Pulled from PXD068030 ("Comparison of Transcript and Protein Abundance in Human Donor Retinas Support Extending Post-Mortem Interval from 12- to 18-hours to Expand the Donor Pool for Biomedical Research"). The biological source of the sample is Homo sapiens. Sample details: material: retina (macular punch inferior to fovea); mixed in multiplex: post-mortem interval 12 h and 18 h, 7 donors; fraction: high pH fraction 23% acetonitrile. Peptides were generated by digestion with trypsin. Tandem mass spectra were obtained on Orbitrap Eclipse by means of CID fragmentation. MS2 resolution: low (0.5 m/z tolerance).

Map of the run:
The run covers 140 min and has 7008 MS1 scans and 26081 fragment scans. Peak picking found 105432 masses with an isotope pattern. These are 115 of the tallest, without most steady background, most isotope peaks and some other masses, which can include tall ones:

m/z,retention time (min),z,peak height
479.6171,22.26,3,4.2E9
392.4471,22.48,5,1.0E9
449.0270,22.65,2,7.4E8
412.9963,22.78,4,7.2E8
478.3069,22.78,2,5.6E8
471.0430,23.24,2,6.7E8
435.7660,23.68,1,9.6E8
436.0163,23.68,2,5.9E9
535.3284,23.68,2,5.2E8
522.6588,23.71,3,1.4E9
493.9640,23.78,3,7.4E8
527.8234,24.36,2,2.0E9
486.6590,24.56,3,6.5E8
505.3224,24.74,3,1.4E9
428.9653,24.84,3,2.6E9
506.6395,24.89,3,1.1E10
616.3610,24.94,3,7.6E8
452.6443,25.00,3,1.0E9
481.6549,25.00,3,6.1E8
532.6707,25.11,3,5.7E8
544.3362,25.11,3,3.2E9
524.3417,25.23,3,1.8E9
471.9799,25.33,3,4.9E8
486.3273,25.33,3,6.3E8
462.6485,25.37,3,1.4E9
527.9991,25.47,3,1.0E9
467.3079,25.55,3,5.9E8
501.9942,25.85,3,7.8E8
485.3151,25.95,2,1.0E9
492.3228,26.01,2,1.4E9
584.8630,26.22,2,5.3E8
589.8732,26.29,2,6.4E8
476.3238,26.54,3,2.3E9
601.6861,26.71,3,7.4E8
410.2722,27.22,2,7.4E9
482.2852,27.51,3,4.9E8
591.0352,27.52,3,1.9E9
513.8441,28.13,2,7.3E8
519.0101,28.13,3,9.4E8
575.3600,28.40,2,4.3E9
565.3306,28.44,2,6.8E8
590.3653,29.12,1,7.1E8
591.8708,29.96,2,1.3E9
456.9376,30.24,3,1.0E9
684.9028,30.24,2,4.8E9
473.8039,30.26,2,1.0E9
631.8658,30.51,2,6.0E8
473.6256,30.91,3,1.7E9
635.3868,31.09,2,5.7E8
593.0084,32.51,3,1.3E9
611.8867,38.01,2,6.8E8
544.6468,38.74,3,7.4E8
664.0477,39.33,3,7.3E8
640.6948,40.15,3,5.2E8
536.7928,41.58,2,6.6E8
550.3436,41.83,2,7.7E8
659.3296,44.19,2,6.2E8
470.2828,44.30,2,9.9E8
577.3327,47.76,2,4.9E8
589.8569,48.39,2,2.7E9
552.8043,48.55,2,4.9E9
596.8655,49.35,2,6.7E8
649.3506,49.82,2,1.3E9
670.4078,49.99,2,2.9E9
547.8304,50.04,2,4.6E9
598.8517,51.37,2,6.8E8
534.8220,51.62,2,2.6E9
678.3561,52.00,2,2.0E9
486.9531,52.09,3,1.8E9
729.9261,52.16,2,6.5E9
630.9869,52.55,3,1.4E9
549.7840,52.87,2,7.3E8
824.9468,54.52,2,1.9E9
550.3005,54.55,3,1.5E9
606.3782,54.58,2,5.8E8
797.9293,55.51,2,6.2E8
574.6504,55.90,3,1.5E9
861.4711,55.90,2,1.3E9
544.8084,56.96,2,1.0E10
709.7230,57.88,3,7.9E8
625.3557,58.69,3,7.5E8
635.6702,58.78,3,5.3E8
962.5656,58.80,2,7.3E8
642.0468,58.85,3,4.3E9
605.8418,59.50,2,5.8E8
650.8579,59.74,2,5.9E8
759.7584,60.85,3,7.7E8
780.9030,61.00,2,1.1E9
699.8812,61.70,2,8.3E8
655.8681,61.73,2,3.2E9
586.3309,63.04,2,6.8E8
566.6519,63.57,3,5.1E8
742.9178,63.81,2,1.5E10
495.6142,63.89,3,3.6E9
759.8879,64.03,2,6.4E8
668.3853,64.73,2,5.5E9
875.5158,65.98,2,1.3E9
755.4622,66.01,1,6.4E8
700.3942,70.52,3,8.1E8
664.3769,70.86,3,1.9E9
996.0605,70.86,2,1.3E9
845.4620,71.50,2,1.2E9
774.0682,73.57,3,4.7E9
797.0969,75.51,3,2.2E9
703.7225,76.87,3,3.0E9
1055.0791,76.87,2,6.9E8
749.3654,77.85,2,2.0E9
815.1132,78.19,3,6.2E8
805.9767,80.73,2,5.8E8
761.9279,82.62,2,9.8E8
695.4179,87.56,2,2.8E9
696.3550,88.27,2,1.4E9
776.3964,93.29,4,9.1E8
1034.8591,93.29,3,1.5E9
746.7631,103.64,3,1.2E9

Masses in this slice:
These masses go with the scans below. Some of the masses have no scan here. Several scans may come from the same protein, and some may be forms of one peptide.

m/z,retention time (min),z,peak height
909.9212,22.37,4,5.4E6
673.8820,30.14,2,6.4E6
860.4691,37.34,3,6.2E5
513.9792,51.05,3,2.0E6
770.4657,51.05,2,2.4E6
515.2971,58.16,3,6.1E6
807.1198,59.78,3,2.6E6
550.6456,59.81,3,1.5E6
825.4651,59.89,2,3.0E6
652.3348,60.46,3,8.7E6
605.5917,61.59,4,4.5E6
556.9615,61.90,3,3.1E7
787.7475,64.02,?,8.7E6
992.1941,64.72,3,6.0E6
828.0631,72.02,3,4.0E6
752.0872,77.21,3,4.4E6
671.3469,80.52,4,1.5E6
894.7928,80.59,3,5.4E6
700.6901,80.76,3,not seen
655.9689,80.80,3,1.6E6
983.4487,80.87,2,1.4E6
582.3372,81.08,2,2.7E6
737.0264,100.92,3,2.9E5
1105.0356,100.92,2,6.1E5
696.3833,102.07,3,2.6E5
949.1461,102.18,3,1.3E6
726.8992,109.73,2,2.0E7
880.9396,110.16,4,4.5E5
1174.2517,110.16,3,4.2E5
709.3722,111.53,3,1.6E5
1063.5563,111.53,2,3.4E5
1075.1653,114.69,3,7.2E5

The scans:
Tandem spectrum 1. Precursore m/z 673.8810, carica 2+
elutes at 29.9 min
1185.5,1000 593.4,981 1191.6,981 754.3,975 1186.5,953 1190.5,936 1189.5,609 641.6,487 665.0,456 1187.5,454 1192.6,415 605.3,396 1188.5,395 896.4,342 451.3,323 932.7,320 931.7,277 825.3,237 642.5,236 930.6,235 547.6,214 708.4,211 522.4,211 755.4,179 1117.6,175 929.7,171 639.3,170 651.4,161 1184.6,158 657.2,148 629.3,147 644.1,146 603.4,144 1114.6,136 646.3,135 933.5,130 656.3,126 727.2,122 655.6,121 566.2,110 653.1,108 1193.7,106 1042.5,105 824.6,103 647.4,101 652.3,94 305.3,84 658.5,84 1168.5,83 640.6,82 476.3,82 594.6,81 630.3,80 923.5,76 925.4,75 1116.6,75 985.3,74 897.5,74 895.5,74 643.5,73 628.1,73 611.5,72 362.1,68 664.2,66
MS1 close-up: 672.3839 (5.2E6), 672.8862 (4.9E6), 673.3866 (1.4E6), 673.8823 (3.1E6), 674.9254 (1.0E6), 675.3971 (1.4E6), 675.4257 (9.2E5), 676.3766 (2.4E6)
Marked peaks:
  451.3 y1 +K[TMTpro]
  522.4 y2 +A
  593.4 y3 +A
  708.4 y4 +D
  362.1 b1 +[TMTpro]-G
  476.3 b2 +N
  639.3 b3 +Y
  754.3 b4 +D
  825.3 b5 +A
  896.4 b6 +A
  611.5 a3
  665.0 precursor-H2O++
  594.6 y3 isotope
  755.4 b4 isotope
  897.5 b6 isotope
Matches:
1. [TMTpro]-GNYDAAK[TMTpro] (prob. 0.99)

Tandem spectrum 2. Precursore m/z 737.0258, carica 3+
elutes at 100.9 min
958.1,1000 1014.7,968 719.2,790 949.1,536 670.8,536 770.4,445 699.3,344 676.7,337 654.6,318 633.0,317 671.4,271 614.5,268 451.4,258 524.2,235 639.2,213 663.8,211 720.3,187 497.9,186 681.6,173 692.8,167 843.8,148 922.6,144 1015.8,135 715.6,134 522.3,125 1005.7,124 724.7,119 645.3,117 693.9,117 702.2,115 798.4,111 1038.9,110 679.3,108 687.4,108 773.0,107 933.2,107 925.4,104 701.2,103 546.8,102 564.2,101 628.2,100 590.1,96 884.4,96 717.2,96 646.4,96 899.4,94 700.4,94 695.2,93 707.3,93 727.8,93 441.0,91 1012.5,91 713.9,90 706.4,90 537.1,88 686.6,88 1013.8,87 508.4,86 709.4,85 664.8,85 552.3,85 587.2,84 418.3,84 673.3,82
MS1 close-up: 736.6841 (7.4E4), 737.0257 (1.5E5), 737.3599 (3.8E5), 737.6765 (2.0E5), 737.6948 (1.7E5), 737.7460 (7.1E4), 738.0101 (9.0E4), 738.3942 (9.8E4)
Marked peaks:
  552.3 y4
  798.4 b4
  899.4 b5 +T
  1012.5 b6 +L
  614.5 b8++ +NT
  715.6 b10++ +DS
  922.6 b13++ +LDW
  958.1 b14++ +A
  1014.7 b15++ +L
  949.1 b14-H2O++
Matches:
1. [TMTpro]-DTNYTLNTDSLDWALY (prob. 0.90)

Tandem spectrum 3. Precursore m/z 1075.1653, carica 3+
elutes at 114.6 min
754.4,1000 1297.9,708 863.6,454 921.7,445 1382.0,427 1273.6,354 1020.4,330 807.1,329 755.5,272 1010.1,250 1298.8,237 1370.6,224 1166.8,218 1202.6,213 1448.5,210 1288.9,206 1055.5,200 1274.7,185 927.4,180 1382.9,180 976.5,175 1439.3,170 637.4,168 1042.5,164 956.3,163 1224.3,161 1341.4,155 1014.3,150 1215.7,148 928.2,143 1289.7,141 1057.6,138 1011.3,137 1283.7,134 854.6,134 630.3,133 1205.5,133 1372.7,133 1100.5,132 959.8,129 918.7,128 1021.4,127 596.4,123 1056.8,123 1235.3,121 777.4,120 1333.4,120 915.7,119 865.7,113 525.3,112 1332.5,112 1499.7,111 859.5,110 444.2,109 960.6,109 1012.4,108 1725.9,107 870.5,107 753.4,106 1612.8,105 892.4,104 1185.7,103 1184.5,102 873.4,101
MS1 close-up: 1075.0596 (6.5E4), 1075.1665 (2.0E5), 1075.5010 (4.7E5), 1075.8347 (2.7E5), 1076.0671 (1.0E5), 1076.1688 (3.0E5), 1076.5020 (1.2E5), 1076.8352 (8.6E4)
Marked peaks:
  444.2 y3 +DYF
  630.3 y5 +SV
  777.4 y6 +F
  892.4 y7 +D
  1055.5 y8 +Y
  1370.6 y11 +GEE
  525.3 b2 +[TMTpro]-GY
  596.4 b3 +A
  754.4 b5 +GT
  1202.6 b9
  1273.6 b10 +A
  1499.7 b12 +PE
  1612.8 b13 +L
  807.1 b13++
  1725.9 b14 +L
  863.6 b14++
  927.4 b15++ +Q
  956.3 b16++ +G
  1020.4 b17++ +E
  1166.8 b19++ +EY
  1224.3 b20++ +D
  1297.9 b21++ +F
  1341.4 b22++ +S
  1448.5 b24++ +VD
  854.6 b14-H2O++
  1382.0 b23-H2O++
  1439.3 b24-H2O++
  1184.5 y9 or b9-H2O
  755.5 b5 isotope
  1274.7 b10 isotope
Matches:
1. [TMTpro]-GYAGTP[Oxidation]GFMAPELLQGEEYDFSVDYF (prob. 0.75)
2. [TMTpro]-GYAGTPGFM[Oxidation]APELLQGEEYDFSVDYF (prob. 0.20)
The doubt is over which residue is modified.

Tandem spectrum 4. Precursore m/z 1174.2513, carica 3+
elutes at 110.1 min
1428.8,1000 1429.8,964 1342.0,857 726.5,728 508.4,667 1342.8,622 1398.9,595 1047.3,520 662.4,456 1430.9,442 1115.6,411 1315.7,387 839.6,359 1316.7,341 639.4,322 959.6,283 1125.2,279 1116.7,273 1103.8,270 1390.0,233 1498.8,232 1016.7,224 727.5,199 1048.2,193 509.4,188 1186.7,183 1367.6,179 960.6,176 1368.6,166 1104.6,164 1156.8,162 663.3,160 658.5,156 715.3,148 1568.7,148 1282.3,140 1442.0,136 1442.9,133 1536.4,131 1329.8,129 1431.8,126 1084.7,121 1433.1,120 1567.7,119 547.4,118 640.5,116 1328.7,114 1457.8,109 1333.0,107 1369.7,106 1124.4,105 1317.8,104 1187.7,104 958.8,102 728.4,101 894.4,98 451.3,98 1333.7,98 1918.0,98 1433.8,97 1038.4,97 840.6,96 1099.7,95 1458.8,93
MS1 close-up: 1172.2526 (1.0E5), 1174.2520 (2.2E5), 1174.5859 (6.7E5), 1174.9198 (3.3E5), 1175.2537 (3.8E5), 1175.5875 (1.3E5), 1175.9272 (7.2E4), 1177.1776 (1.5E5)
Marked peaks:
  451.3 y1 +K[TMTpro]
  508.4 y2 +G
  639.4 y3 +M
  726.5 y4 +S
  839.6 y5 +L
  1084.7 y7 +NM
  1328.7 y9 +ED
  1457.8 y10 +E
  1047.3 y15++
  1103.8 y16++ +L
  547.4 b2 +[TMTpro]-EI
  662.4 b3 +D
  959.6 b6 +PSL
  1016.7 b7 +G
  1115.6 b8 +V
  1186.7 b9 +A
  1315.7 b10 +E
  658.5 b10++
  1428.8 b11 +L
  1342.0 b21++
  1442.0 b23++ +LS
  509.4 y2 isotope
  640.5 y3 isotope
  663.3 b3 isotope
  727.5 y4 isotope
  840.6 y5 isotope
  960.6 b6 isotope
  1116.7 b8 isotope
  1187.7 b9 isotope
  1316.7 b10 isotope
  1429.8 b11 isotope
  1458.8 y10 isotope
Matches:
1. [TMTpro]-EIDPSLGVAELPDEFFEEDNMLSMGK[TMTpro] (prob. 0.99)

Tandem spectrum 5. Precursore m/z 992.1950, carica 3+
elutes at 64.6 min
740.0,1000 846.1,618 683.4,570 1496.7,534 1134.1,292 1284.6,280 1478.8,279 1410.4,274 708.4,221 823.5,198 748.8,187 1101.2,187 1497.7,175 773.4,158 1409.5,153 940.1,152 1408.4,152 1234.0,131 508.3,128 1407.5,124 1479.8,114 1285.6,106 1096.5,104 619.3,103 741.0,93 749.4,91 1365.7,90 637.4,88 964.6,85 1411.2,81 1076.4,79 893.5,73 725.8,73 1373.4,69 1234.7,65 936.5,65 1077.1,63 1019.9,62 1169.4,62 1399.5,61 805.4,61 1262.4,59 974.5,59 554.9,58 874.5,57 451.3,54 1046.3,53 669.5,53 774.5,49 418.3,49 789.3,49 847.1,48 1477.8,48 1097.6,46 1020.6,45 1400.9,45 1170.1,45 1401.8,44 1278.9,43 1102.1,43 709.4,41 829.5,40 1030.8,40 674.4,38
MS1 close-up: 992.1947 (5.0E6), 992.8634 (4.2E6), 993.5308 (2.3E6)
Marked peaks:
  451.3 y1 +K[TMTpro]
  508.3 y2 +G
  637.4 y3 +E
  708.4 y4 +A
  823.5 y5 +D
  936.5 y6 +I
  1096.5 y7 +C[Carbamidomethyl]
  1284.6 y9 +GM
  1399.5 y10 +D
  1496.7 y11 +P
  748.8 y11++
  418.3 b1 +[TMTpro]-L
  554.9 b4++ +EK[TMTpro]E
  1365.7 b6 +EQ
  683.4 b6++
  1478.8 b7 +I
  846.1 b9++ +PD
  874.5 b10++ +G
  940.1 b11++ +M
  1134.1 b14++ +C[Carbamidomethyl]ID
  1234.0 b16++ +AE
  619.3 b5++ or y3-H2O
  740.0 b7++ or y11-H2O++
  709.4 y4 isotope
  1097.6 y7 isotope
  1285.6 y9 isotope
  1479.8 b7 isotope
  1497.7 y11 isotope
Matches:
1. [TMTpro]-LEK[TMTpro]EEQIPDGMC[Carbamidomethyl]IDAEGK[TMTpro] (prob. 0.99)

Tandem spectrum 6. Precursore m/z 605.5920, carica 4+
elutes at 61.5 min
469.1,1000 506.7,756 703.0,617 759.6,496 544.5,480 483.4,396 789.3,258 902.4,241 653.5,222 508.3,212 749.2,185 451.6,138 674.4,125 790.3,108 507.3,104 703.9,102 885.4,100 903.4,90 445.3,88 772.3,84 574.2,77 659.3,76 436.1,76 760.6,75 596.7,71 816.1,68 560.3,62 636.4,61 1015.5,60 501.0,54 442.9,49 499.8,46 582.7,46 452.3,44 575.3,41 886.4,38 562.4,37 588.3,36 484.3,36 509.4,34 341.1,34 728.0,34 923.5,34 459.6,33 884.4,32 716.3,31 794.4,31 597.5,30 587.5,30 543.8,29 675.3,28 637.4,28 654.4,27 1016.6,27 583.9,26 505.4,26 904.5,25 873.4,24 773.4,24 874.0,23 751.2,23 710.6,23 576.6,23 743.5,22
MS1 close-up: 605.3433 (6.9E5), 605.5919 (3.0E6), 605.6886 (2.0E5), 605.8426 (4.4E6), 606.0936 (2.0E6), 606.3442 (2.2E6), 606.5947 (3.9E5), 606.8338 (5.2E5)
Marked peaks:
  445.3 y4
  560.3 y5 +D
  674.4 y6 +N
  789.3 y7 +D
  902.4 y8 +L
  451.6 y8++
  1015.5 y9 +L
  508.3 y9++
  728.0 y13++
  483.4 b3++ +[TMTpro]-DLK[TMTpro]
  653.5 b6++ +PEN
  703.0 b7++ +V
  759.6 b8++ +L
  816.1 b9++ +L
  772.3 y7-NH3
  885.4 y8-NH3
  505.4 a2
  675.3 y6 isotope
  773.4 y7-NH3 isotope
  790.3 y7 isotope
  886.4 y8-NH3 isotope
  903.4 y8 isotope
Matches:
1. [TMTpro]-DLK[TMTpro]PENVLLDNDGNVR (prob. 0.99)

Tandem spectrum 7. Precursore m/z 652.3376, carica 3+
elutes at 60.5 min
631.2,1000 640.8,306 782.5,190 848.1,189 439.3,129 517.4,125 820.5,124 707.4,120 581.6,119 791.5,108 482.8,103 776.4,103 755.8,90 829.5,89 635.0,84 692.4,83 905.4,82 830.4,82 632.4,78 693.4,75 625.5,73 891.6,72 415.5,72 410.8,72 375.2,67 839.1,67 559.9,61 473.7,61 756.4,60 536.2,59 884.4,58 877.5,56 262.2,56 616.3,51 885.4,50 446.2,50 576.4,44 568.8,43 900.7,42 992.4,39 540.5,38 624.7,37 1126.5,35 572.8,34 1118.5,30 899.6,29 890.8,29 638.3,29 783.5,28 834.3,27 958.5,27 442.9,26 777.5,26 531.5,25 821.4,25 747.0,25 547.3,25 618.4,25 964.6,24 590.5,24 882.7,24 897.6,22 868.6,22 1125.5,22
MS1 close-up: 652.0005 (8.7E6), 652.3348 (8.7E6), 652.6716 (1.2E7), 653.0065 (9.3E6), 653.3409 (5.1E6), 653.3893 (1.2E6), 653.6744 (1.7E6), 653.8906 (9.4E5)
Marked peaks: no assignments
Matches: not identified

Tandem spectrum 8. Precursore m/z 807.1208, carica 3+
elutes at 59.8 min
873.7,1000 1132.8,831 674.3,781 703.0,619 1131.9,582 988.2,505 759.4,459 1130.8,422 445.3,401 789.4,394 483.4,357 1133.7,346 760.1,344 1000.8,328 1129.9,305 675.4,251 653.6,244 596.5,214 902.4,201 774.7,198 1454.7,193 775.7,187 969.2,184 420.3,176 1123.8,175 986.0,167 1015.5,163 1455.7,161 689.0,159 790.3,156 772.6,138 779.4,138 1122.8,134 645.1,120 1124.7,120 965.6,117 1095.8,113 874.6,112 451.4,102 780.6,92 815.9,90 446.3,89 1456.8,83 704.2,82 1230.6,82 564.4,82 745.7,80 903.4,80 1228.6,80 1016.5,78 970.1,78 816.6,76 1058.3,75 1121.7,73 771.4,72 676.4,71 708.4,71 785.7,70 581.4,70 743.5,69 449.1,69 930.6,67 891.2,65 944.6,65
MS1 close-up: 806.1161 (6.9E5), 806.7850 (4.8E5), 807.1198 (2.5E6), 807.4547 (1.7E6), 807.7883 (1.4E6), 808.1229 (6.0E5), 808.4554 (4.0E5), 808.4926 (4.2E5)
Same neutral mass as scan 6, in a different charge state, but 2 min earlier. Recurring here: that scan's b7++, b8++, b9++, y4, y6, y7, y8 and y9.
Marked peaks:
  445.3 y4
  674.3 y6 +ND
  789.4 y7 +D
  902.4 y8 +L
  1015.5 y9 +L
  1228.6 y11 +NV
  1454.7 y13 +PE
  1000.8 y15++ +LK[TMTpro]
  420.3 b1 +[TMTpro]-D
  965.6 b3 +LK[TMTpro]
  483.4 b3++
  596.5 b5++ +PE
  653.6 b6++ +N
  703.0 b7++ +V
  759.4 b8++ +L
  815.9 b9++ +L
  873.7 b10++ +D
  930.6 b11++ +N
  988.2 b12++ +D
  771.4 y7-H2O
  446.3 y4 isotope
  675.4 y6 isotope
  790.3 y7 isotope
  903.4 y8 isotope
  1455.7 y13 isotope
Matches:
1. [TMTpro]-DLK[TMTpro]PENVLLDNDGNVR (prob. 0.99)

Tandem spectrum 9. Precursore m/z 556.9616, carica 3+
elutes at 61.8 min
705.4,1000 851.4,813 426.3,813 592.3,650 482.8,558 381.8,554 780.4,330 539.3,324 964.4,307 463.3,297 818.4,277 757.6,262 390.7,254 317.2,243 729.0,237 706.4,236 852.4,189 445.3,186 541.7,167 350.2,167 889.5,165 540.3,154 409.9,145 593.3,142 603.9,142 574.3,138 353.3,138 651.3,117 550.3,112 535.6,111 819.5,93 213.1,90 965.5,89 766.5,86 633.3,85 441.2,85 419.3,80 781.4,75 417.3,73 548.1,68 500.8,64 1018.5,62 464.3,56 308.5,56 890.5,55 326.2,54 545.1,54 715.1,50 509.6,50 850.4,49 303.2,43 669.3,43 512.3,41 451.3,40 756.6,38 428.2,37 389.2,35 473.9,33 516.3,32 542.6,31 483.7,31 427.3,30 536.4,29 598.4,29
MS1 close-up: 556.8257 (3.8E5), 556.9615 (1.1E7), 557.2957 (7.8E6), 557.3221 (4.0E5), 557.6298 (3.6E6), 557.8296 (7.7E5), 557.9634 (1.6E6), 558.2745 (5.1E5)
Marked peaks:
  213.1 y2 +GH
  350.2 y3 +H
  463.3 y4 +L
  592.3 y5 +E
  705.4 y6 +L
  353.3 y6++
  818.4 y7 +L
  409.9 y7++
  889.5 y8 +A
  1018.5 y9 +E
  419.3 b1 +[TMTpro]-N
  550.3 b2 +M
  651.3 b3 +T
  780.4 b4 +E
  390.7 b4++
  851.4 b5 +A
  426.3 b5++
  964.4 b6 +L
  482.8 b6++
  539.3 b7++ +L
  603.9 b8++ +E
  729.0 b10++ +LH
  757.6 b11++ +G
  574.3 y5-H2O
  500.8 y9-H2O++
  633.3 b3-H2O
  473.9 b6-H2O++
  445.3 y8++ or y4-H2O
  464.3 y4 isotope
  593.3 y5 isotope
  706.4 y6 isotope
  781.4 b4 isotope
  819.5 y7 isotope
  852.4 b5 isotope
  890.5 y8 isotope
  965.5 b6 isotope
Matches:
1. [TMTpro]-NMTEALLELHGH (prob. 0.99)

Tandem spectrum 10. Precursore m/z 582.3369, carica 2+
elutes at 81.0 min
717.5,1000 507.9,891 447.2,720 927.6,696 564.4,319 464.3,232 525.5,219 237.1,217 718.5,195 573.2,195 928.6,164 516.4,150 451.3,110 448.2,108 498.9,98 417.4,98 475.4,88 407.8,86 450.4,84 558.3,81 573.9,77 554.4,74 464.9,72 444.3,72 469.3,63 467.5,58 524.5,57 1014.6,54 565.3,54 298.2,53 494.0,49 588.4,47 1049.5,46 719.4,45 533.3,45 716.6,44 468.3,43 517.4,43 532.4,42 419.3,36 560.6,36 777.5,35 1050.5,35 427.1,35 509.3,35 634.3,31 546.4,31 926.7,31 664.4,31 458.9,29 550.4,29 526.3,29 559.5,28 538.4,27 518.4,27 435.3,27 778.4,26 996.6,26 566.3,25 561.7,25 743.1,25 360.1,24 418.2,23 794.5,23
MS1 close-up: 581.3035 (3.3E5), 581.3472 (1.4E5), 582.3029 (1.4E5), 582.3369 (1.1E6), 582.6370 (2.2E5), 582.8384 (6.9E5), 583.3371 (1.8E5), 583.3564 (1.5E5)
Marked peaks:
  237.1 y2 +SM
  447.2 y4 +PI
  475.4 b2 +[TMTpro]-GL
  588.4 b3 +I
  717.5 b4 +E
  927.6 b6 +PI
  1014.6 b7 +S
  558.3 y5-H2O
  996.6 b7-H2O
  573.2 precursor-H2O++
  448.2 y4 isotope
  718.5 b4 isotope
  928.6 b6 isotope
Matches:
1. [TMTpro]-GLIEPISM (prob. 0.95)

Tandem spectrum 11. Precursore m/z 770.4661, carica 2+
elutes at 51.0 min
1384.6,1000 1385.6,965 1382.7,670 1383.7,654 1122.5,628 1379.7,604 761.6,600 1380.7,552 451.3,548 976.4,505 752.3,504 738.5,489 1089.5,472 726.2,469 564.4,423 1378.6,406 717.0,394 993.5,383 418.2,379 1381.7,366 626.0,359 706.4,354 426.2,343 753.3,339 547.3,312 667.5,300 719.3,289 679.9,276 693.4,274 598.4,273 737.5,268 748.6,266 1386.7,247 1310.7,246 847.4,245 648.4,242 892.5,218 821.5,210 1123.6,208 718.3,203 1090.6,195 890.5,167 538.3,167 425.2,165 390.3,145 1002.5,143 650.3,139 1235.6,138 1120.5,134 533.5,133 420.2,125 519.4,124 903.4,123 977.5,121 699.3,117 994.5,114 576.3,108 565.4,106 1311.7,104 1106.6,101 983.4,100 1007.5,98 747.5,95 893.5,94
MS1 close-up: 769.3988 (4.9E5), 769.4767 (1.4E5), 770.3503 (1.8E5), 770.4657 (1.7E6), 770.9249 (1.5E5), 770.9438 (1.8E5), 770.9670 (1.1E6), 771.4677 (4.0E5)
Marked peaks:
  451.3 y1 +K[TMTpro]
  564.4 y2 +L
  693.4 y3 +E
  821.5 y4 +Q
  892.5 y5 +A
  993.5 y6 +T
  1122.5 y7 +E
  418.2 b1 +[TMTpro]-I
  547.3 b2 +E
  648.4 b3 +T
  719.3 b4 +A
  847.4 b5 +Q
  976.4 b6 +E
  1089.5 b7 +L
  390.3 a1
  519.4 a2
  761.6 precursor-H2O++
  565.4 y2 isotope
  893.5 y5 isotope
  977.5 b6 isotope
  994.5 y6 isotope
  1090.6 b7 isotope
  1123.6 y7 isotope
Matches:
1. [TMTpro]-IETAQELK[TMTpro] (prob. 0.99)

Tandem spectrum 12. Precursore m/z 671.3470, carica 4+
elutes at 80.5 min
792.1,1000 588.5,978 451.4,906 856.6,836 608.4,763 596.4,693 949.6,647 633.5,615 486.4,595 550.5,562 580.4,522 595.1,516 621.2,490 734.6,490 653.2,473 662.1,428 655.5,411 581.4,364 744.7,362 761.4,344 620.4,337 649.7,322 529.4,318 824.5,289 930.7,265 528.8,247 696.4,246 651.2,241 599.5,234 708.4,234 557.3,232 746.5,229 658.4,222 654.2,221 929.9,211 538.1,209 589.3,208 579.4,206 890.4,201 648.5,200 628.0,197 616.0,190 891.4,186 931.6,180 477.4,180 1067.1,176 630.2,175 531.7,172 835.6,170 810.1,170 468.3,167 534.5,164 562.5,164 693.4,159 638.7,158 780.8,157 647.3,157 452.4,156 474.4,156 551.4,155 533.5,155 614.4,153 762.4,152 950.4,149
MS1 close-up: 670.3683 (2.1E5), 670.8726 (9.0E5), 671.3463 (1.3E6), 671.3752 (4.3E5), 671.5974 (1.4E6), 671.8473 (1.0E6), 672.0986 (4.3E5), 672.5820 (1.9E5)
Marked peaks:
  451.4 y1 +K[TMTpro]
  550.5 y2 +V
  734.6 y9++
  792.1 y10++ +D
  856.6 y11++ +E
  468.3 b1 +[TMTpro]-Y
  696.4 b3 +LD
  824.5 b4 +Q
  746.5 b9++
  1067.1 b14++
  452.4 y1 isotope
  551.4 y2 isotope
Matches:
1. [TMTpro]-YLDQM[Oxidation]EDLYEDFHIVK[TMTpro] (prob. 0.99)

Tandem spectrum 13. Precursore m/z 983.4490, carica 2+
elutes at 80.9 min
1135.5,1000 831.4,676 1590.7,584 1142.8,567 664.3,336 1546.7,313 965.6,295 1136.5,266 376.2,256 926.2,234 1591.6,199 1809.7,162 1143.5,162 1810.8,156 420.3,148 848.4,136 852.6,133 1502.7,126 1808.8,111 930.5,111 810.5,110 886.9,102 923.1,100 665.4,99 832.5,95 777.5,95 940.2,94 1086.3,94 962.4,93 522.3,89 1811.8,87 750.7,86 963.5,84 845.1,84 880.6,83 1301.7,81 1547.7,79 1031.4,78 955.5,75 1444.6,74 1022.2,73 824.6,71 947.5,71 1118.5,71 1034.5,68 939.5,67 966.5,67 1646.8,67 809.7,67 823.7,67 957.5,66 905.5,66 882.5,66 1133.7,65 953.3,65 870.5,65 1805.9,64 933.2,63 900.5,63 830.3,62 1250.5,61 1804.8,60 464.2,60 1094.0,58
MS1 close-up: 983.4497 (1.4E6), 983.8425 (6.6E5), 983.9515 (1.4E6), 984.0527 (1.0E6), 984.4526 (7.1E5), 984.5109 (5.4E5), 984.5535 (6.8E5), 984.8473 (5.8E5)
Marked peaks:
  464.2 y3 +EC[Carbamidomethyl]R
  1135.5 y8
  1250.5 y9 +D
  1590.7 y12 +PGW
  376.2 b1 +[TMTpro]-A
  831.4 b5
  1502.7 b10
  1118.5 y8-NH3
  900.5 a6
  832.5 b5 isotope
  1136.5 y8 isotope
  1591.6 y12 isotope
Matches:
1. [TMTpro]-APGWDPLC[Carbamidomethyl]WDEC[Carbamidomethyl]R (prob. 0.90)

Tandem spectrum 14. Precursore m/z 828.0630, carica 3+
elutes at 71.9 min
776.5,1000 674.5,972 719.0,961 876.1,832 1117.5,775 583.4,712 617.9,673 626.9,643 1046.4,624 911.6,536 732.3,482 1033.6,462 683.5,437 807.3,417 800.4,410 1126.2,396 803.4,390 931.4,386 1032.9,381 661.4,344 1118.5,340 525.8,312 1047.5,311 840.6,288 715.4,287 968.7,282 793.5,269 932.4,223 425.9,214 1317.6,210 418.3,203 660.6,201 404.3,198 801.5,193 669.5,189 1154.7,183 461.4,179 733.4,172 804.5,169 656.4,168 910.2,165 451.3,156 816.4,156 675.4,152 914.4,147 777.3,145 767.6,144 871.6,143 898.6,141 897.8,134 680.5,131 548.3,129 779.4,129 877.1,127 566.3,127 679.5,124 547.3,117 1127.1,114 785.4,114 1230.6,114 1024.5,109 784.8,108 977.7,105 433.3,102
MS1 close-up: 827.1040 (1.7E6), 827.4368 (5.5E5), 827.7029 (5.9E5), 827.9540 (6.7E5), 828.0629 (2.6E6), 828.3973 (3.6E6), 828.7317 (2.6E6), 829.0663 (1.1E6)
Marked peaks:
  418.3 y3 +WGR
  547.3 y4 +E
  661.4 y5 +N
  732.3 y6 +A
  803.4 y7 +A
  931.4 y8 +Q
  1046.4 y9 +D
  1117.5 y10 +A
  1230.6 y11 +L
  1317.6 y12 +S
  656.4 b3 +[TMTpro]-FFG
  793.5 b4 +H
  425.9 b5++ +G
  461.4 b6++ +A
  525.8 b7++ +E
  583.4 b8++ +D
  626.9 b9++ +S
  683.5 b10++ +L
  719.0 b11++ +A
  776.5 b12++ +D
  840.6 b13++ +Q
  876.1 b14++ +A
  911.6 b15++ +A
  968.7 b16++ +N
  1032.9 b17++ +E
  1126.2 b18++ +W
  1154.7 b19++ +G
  674.5 b10-H2O++
  767.6 b12-H2O++
  733.4 y6 isotope
  804.5 y7 isotope
  932.4 y8 isotope
  1047.5 y9 isotope
  1118.5 y10 isotope
Matches:
1. [TMTpro]-FFGHGAEDSLADQAANEWGR (prob. 0.99)

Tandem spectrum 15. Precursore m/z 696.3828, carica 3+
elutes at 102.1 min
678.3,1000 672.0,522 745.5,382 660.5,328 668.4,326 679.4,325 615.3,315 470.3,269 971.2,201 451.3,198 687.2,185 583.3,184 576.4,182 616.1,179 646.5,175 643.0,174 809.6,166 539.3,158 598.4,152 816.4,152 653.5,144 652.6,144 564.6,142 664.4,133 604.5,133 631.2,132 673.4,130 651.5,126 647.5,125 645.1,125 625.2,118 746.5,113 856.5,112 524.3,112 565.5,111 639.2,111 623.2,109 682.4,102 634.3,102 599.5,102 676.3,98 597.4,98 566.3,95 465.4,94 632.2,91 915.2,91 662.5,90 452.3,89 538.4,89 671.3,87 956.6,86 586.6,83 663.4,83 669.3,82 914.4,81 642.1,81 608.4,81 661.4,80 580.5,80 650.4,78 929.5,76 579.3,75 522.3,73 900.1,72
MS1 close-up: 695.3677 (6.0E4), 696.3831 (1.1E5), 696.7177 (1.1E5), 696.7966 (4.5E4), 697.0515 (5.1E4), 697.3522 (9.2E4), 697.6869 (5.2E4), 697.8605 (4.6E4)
Marked peaks:
  470.3 y4
  598.4 y5 +Q
  745.5 y6 +F
  816.4 b5
  929.5 b6 +I
  615.3 b9++ +QDG
  672.0 b10++ +L
  809.6 b12++ +FQ
  971.2 b15++ +PLL
  746.5 y6 isotope
Matches:
1. [TMTpro]-EGPVEIQDGLFQPLLQ (prob. 0.90)

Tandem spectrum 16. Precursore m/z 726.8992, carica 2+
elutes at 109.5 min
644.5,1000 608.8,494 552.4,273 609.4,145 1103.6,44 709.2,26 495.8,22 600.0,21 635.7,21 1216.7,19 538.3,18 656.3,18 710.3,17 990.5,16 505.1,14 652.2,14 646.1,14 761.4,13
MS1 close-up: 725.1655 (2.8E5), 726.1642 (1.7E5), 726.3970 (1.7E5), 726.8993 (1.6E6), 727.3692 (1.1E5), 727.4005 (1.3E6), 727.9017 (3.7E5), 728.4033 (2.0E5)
Marked peaks:
  761.4 b4
  990.5 b6 +DN
  1103.6 b7 +L
  1216.7 b8 +L
Matches:
1. [TMTpro]-DEVLDNLLAF (prob. 0.90)

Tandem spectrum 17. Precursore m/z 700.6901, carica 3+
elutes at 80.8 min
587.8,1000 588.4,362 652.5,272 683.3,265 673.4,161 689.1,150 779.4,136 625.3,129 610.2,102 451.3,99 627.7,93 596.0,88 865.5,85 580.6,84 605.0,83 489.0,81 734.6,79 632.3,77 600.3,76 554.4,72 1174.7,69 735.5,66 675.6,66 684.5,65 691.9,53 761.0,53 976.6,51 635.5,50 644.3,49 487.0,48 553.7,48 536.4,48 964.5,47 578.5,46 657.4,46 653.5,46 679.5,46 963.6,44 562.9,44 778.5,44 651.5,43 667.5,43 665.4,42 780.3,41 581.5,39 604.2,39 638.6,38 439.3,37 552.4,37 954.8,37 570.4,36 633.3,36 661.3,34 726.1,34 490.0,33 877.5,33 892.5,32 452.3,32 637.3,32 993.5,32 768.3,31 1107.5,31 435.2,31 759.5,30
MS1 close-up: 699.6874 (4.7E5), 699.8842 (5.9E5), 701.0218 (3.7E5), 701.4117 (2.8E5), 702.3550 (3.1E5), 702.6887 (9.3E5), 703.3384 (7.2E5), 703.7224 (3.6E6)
Marked peaks:
  632.3 y6
  779.4 y7 +M[Oxidation]
  892.5 y8 +I
  993.5 y9 +T
  562.9 y10++ +M
  877.5 b5
  976.6 b6 +V
  1107.5 b7 +M
  605.0 b8++ +T
  596.0 b8-H2O++
  652.5 b9-H2O++
  489.0 b6++ or y9-NH3++
  633.3 y6 isotope
  780.3 y7 isotope
Matches:
1. [TMTpro]-ADLC[Carbamidomethyl]LVMTIM[Oxidation]N[Deamidated]GGDIR (prob. 0.60)

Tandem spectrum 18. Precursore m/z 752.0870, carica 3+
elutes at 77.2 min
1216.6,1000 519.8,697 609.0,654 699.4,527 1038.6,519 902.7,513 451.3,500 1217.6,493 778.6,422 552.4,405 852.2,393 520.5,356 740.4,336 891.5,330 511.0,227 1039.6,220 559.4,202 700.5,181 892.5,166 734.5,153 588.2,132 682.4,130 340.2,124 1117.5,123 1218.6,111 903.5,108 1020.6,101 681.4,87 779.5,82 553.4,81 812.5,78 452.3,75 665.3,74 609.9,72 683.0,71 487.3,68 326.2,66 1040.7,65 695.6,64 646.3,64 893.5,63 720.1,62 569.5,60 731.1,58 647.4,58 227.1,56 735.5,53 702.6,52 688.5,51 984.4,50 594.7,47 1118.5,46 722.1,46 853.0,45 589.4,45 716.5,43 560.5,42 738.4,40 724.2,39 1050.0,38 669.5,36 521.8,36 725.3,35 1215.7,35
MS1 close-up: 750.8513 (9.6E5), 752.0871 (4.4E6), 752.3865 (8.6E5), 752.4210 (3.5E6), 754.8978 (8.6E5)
Marked peaks:
  451.3 y1 +K[TMTpro]
  552.4 y2 +T
  699.4 y3 +F
  812.5 y4 +I
  1038.6 y6 +PE
  519.8 y6++
  569.5 y7++ +V
  891.5 b5
  1117.5 b7 +PE
  559.4 b7++
  1216.6 b8 +V
  609.0 b8++
  722.1 b10++ +PE
  778.6 b11++ +I
  852.2 b12++ +F
  902.7 b13++ +T
  681.4 y3-H2O
  1020.6 y6-H2O
  734.5 a4
  682.4 y9++ or y3-NH3
  452.3 y1 isotope
  553.4 y2 isotope
  700.5 y3 isotope
  892.5 b5 isotope
  1039.6 y6 isotope
  1118.5 b7 isotope
  1217.6 b8 isotope
Matches:
1. [TMTpro]-QTLDEPEVPEIFTK[TMTpro] (prob. 0.99)

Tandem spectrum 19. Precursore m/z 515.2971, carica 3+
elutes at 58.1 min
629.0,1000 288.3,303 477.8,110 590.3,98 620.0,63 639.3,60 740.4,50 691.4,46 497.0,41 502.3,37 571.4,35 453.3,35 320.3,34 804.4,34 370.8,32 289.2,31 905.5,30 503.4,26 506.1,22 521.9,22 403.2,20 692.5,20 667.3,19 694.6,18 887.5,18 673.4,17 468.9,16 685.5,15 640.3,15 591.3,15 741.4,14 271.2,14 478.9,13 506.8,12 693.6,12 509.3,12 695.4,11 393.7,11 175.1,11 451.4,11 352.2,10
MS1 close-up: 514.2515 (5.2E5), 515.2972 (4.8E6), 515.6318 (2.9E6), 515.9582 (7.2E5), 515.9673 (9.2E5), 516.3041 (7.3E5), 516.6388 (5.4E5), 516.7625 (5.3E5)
Marked peaks:
  288.3 y2 +LR
  403.2 y3 +D
  502.3 y4 +V
  639.3 y5 +H
  320.3 y5++
  740.4 y6 +T
  370.8 y6++
  477.8 y8++ +TL
  590.3 b3 +[TMTpro]-GLD
  691.4 b4 +T
  804.4 b5 +L
  905.5 b6 +T
  453.3 b6++
  521.9 b7++ +H
  571.4 b8++ +V
  629.0 b9++ +D
  620.0 b9-H2O++
  591.3 b3 isotope
  640.3 y5 isotope
  692.5 b4 isotope
  741.4 y6 isotope
Matches:
1. [TMTpro]-GLDTLTHVDLR (prob. 0.99)

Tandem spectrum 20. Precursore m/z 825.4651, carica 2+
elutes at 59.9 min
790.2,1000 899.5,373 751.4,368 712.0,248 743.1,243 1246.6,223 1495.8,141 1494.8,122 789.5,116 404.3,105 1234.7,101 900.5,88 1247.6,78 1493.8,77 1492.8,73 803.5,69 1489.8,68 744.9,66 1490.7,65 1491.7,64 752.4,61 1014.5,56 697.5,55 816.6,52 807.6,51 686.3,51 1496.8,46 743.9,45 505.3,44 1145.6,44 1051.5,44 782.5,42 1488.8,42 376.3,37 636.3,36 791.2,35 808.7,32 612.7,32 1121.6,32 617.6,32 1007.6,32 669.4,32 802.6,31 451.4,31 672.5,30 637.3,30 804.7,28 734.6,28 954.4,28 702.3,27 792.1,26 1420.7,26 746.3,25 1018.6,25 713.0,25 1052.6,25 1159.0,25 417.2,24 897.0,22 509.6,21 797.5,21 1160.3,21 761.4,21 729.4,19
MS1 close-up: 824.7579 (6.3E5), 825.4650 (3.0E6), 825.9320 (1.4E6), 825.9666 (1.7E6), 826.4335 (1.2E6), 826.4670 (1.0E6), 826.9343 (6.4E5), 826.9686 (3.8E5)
Marked peaks:
  899.5 y9
  1014.5 y10 +D
  1145.6 y11 +M
  1246.6 y12 +T
  404.3 b1 +[TMTpro]-V
  505.3 b2 +T
  636.3 b3 +M
  751.4 b4 +D
  1018.6 b7 +APV
  376.3 a1
  816.6 precursor-H2O++
  752.4 b4 isotope
  900.5 y9 isotope
  1247.6 y12 isotope
Matches:
1. [TMTpro]-VTMDAPVSSVALR (prob. 0.90)

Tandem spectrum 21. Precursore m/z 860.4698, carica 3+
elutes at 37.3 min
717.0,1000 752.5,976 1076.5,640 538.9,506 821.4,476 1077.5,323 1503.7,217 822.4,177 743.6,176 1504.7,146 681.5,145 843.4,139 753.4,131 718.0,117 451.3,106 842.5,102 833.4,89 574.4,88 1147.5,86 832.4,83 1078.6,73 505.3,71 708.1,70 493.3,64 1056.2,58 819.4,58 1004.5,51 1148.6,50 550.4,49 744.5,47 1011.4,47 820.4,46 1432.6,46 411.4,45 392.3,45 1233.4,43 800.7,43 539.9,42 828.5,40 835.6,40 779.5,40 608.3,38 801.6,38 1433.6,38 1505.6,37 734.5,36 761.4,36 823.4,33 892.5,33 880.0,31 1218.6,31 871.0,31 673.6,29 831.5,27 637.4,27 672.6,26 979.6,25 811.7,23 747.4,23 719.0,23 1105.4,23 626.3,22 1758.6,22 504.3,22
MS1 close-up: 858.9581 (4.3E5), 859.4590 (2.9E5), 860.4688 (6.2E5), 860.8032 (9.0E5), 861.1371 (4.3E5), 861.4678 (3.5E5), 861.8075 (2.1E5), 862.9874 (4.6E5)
Marked peaks:
  451.3 y1 +K[TMTpro]
  550.4 y2 +V
  637.4 y3 +S
  821.4 y5 +PS
  411.4 y5++
  892.5 y6 +A
  979.6 y7 +S
  1076.5 y8 +P
  538.9 y8++
  1147.5 y9 +A
  574.4 y9++
  1218.6 y10 +A
  392.3 b1 +[TMTpro]-S
  493.3 b2 +T
  819.4 b5 +PTQ
  1004.5 b7 +GQ
  1105.4 b8 +T
  1233.4 b9 +Q
  681.5 b10++ +Q
  1432.6 b11 +A
  717.0 b11++
  1503.7 b12 +A
  752.5 b12++
  880.0 b15++ +PSA
  779.5 y13-H2O++
  843.4 y14-H2O++
  743.6 b12-H2O++
  871.0 b15-H2O++
  822.4 y5 isotope
  1077.5 y8 isotope
  1148.6 y9 isotope
  1433.6 b11 isotope
  1504.7 b12 isotope
Matches:
1. [TMTpro]-STPTQGQTQQAAPSAPSSVK[TMTpro] (prob. 0.99)

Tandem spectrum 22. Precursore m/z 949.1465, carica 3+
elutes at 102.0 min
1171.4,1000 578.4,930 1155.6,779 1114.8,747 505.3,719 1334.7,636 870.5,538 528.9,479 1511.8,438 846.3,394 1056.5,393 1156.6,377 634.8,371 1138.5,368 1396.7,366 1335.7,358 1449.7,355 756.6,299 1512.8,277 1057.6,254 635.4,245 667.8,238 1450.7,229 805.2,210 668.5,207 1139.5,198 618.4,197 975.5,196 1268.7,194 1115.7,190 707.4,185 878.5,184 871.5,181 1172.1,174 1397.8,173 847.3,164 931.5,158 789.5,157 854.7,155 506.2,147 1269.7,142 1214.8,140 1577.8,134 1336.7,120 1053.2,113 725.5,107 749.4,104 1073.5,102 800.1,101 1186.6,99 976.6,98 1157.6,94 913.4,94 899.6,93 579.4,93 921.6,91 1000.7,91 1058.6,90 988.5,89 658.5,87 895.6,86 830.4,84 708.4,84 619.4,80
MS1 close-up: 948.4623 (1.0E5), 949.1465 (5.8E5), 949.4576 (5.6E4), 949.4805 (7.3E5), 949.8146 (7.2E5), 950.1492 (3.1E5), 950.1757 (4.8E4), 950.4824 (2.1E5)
Marked peaks:
  505.3 y4
  618.4 y5 +L
  975.5 y8 +EDL
  1138.5 y9 +Y
  1334.7 y11 +PV
  667.8 y11++
  1449.7 y12 +D
  725.5 y12++
  1577.8 y13 +Q
  789.5 y13++
  895.6 y15++ +VL
  988.5 y16++ +W
  707.4 b4
  870.5 b5 +Y
  1056.5 b6 +W
  528.9 b6++
  1155.6 b7 +V
  578.4 b7++
  1268.7 b8 +L
  1396.7 b9 +Q
  1511.8 b10 +D
  756.6 b10++
  805.2 b11++ +P
  854.7 b12++ +V
  1000.7 b14++ +YE
  1114.8 b16++ +DL
  1171.4 b17++ +L
  1214.8 b18++ +S
  846.3 y7 or y14++
  506.2 y4 isotope
  708.4 b4 isotope
  871.5 b5 isotope
  976.6 y8 isotope
  1057.6 b6 isotope
  1139.5 y9 isotope
  1156.6 b7 isotope
  1269.7 b8 isotope
  1335.7 y11 isotope
  1397.8 b9 isotope
  1450.7 y12 isotope
  1512.8 b10 isotope
Matches:
1. [TMTpro]-TSDVYWVLQDPVYEDLLSENR (prob. 0.99)

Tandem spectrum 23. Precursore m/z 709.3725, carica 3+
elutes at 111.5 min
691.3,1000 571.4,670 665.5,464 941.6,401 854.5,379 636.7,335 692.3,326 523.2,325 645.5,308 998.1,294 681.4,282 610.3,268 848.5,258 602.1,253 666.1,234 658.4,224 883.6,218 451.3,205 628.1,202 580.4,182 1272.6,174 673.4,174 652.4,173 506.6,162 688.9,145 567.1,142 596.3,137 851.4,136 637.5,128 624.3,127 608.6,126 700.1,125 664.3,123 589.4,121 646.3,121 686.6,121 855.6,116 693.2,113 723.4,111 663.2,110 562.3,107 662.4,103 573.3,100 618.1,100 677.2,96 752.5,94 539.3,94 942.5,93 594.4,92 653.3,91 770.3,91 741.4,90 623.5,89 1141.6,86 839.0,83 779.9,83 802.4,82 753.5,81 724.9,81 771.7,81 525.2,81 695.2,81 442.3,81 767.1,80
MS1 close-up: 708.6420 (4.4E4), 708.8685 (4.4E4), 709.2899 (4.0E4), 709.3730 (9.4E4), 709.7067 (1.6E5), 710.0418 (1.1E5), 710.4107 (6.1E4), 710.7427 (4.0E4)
Marked peaks:
  854.5 y8
  770.3 b4
  883.6 b5 +I
  1141.6 b7 +EE
  571.4 b7++
  1272.6 b8 +M
  636.7 b8++
  848.5 b12++
  941.6 b14++ +AD
  998.1 b15++ +L
  665.5 b3-H2O
  752.5 b4-H2O
  855.6 y8 isotope
Matches:
1. [TMTpro]-YNTSIEEMPLNVADLI (prob. 0.90)

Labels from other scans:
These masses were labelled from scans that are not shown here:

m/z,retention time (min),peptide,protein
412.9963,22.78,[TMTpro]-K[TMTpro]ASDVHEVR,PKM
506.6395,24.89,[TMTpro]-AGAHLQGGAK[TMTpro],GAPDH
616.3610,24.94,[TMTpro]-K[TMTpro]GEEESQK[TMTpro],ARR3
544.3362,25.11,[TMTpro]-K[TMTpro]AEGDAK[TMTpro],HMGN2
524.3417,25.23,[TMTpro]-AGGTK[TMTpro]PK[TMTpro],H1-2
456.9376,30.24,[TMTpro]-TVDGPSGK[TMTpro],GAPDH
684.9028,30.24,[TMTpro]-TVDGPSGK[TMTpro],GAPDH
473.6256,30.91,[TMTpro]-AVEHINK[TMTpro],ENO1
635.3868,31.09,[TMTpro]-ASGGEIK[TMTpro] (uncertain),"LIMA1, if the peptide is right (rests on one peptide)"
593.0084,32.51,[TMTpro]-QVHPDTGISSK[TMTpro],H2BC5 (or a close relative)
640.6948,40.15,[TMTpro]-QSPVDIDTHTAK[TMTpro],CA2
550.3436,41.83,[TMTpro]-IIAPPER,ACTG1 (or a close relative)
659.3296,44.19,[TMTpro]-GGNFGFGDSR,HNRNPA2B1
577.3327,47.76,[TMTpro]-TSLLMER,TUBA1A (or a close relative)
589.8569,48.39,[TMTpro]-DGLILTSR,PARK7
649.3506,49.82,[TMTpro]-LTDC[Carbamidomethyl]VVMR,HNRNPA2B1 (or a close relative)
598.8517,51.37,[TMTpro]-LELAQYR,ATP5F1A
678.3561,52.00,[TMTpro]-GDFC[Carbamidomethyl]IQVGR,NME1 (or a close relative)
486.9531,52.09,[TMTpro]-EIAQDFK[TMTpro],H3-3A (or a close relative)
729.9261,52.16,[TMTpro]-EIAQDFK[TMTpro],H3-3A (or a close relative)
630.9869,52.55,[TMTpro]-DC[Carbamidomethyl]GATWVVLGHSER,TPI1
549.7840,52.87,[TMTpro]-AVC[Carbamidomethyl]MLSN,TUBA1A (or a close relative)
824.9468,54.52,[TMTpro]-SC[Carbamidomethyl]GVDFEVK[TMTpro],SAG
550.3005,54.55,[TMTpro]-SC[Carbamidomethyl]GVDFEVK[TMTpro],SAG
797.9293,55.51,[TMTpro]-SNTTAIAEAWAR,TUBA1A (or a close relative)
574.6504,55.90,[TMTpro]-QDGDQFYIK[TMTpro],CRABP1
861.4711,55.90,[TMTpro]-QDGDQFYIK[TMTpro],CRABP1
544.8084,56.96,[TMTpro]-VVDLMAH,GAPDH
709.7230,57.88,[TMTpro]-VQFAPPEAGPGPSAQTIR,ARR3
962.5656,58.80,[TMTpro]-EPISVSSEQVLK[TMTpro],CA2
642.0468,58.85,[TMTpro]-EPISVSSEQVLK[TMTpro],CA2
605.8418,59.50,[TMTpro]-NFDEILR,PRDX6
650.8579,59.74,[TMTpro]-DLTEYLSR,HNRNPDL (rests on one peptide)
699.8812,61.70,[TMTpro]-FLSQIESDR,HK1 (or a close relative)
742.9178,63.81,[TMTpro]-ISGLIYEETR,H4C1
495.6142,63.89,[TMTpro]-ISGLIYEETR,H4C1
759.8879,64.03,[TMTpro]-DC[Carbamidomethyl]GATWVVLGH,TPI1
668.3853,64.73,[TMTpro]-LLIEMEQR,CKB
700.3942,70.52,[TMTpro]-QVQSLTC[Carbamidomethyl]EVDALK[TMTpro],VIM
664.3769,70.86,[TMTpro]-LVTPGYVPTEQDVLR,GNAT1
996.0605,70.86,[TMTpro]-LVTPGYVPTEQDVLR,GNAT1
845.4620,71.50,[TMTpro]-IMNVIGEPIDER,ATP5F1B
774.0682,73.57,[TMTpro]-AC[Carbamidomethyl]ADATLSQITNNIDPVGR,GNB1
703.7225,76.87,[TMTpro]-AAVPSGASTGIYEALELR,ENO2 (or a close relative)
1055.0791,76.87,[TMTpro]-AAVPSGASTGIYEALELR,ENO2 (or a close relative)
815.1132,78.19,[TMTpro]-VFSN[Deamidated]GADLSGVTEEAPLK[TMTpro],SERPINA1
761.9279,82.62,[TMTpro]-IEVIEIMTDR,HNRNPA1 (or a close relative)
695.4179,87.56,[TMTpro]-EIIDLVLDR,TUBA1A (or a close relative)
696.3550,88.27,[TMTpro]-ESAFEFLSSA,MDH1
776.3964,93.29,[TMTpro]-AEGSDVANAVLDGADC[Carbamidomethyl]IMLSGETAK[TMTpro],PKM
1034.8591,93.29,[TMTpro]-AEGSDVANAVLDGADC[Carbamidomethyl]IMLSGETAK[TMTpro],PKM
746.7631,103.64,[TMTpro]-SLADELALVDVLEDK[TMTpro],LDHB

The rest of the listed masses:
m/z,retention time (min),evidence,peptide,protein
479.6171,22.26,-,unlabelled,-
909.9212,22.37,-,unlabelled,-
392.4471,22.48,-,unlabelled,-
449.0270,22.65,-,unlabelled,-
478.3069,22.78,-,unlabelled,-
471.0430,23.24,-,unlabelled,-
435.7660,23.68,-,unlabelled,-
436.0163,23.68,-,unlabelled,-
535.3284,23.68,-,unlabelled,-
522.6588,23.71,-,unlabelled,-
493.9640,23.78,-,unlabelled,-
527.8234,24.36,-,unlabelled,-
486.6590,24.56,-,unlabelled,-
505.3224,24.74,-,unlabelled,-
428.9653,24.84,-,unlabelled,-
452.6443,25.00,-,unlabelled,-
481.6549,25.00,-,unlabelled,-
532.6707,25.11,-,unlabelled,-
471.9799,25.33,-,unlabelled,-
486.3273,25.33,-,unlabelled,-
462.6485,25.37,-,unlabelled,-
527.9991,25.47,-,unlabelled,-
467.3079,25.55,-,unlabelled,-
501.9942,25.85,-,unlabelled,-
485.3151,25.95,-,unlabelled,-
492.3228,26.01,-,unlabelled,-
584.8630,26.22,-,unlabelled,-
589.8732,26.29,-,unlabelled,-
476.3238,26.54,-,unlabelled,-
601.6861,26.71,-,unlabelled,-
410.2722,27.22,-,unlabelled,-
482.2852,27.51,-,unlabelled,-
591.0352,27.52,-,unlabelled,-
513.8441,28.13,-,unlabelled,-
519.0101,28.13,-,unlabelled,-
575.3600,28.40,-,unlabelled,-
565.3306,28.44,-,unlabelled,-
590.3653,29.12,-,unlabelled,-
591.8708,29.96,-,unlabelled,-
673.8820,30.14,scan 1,[TMTpro]-GNYDAAK[TMTpro],SAA1 (or a close relative)
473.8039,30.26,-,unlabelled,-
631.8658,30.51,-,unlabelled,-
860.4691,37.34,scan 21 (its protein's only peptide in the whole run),[TMTpro]-STPTQGQTQQAAPSAPSSVK[TMTpro],SDK2 (rests on one peptide)
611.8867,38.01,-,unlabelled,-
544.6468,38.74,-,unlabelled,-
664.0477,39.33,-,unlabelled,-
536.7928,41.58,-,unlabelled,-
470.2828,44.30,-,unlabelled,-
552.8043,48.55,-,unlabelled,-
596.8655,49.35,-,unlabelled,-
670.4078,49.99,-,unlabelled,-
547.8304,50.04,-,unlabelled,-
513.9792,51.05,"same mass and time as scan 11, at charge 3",[TMTpro]-IETAQELK[TMTpro],NUP58
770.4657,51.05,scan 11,[TMTpro]-IETAQELK[TMTpro],NUP58
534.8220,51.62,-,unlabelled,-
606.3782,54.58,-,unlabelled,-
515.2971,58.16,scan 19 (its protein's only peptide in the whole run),[TMTpro]-GLDTLTHVDLR,LGI4 (rests on one peptide)
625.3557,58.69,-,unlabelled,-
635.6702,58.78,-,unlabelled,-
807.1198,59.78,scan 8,[TMTpro]-DLK[TMTpro]PENVLLDNDGNVR,GRK1
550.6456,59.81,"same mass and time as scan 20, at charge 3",[TMTpro]-VTMDAPVSSVALR,RGN
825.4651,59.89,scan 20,[TMTpro]-VTMDAPVSSVALR,RGN
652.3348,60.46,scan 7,unlabelled,-
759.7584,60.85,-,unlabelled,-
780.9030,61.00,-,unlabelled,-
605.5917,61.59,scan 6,[TMTpro]-DLK[TMTpro]PENVLLDNDGNVR,GRK1
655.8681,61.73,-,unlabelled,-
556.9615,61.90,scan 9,[TMTpro]-NMTEALLELHGH,CORO2B
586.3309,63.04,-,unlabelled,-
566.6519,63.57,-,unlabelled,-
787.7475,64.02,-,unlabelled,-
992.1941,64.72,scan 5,[TMTpro]-LEK[TMTpro]EEQIPDGMC[Carbamidomethyl]IDAEGK[TMTpro],RGN
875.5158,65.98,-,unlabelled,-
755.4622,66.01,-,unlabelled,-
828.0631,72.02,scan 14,[TMTpro]-FFGHGAEDSLADQAANEWGR,SAA1
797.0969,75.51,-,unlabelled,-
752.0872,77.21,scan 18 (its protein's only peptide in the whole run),[TMTpro]-QTLDEPEVPEIFTK[TMTpro],ZCCHC8 (rests on one peptide)
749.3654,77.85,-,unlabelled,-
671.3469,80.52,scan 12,[TMTpro]-YLDQM[Oxidation]EDLYEDFHIVK[TMTpro],GET3
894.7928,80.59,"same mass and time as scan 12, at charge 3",[TMTpro]-YLDQM[Oxidation]EDLYEDFHIVK[TMTpro],GET3
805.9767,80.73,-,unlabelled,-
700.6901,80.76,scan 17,[TMTpro]-ADLC[Carbamidomethyl]LVMTIM[Oxidation]N[Deamidated]GGDIR (uncertain),"GRK1, if the peptide is right"
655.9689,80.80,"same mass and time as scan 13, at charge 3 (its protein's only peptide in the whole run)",[TMTpro]-APGWDPLC[Carbamidomethyl]WDEC[Carbamidomethyl]R,FCGBP (rests on one peptide)
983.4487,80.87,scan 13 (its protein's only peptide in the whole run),[TMTpro]-APGWDPLC[Carbamidomethyl]WDEC[Carbamidomethyl]R,FCGBP (rests on one peptide)
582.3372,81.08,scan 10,[TMTpro]-GLIEPISM,CORO2B (or a close relative)
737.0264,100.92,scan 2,[TMTpro]-DTNYTLNTDSLDWALY,C1QBP
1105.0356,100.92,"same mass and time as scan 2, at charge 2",[TMTpro]-DTNYTLNTDSLDWALY,C1QBP
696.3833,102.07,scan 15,[TMTpro]-EGPVEIQDGLFQPLLQ,GRK1
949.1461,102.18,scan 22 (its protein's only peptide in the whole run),[TMTpro]-TSDVYWVLQDPVYEDLLSENR,CASD1 (rests on one peptide)
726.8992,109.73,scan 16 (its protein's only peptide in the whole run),[TMTpro]-DEVLDNLLAF,ATP6V1G1 (rests on one peptide)
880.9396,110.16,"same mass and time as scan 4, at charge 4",[TMTpro]-EIDPSLGVAELPDEFFEEDNMLSMGK[TMTpro],GET3
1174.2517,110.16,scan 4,[TMTpro]-EIDPSLGVAELPDEFFEEDNMLSMGK[TMTpro],GET3
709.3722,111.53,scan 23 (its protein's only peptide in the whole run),[TMTpro]-YNTSIEEMPLNVADLI,EIF4A1 (rests on one peptide)
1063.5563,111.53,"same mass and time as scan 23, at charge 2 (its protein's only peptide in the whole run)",[TMTpro]-YNTSIEEMPLNVADLI,EIF4A1 (rests on one peptide)
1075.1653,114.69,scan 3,[TMTpro]-GYAGTP[Oxidation]GFMAPELLQGEEYDFSVDYF (site uncertain),GRK1

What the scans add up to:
- Scans 1 and 14: 2 peptides of Serum amyloid A-1 protein (SAA1, P0DJI8). These scans cover residues 58-64 and 86-105 of its 122 residues. 1 of the peptides could also come from a close relative.
- Scans 3, 6, 8 and 15: 3 peptides of Rhodopsin kinase GRK1 (GRK1, Q15835). These scans cover residues 136-151, 317-332 and 351-376 of its 563 residues. Scan 17 may belong here too.
- Scans 4 and 12: 2 peptides of ATPase GET3 (GET3, O43681). These scans cover residues 104-129 and 302-317 of its 348 residues.
- Scans 5 and 20: 2 peptides of Regucalcin (RGN, Q15493). These scans cover residues 52-64 and 196-213 of its 299 residues.
- Scans 9 and 10: 2 peptides of Coronin-2B (CORO2B, Q9UQ03). These scans cover residues 125-136 and 348-355 of its 480 residues. 1 of the peptides could also come from a close relative.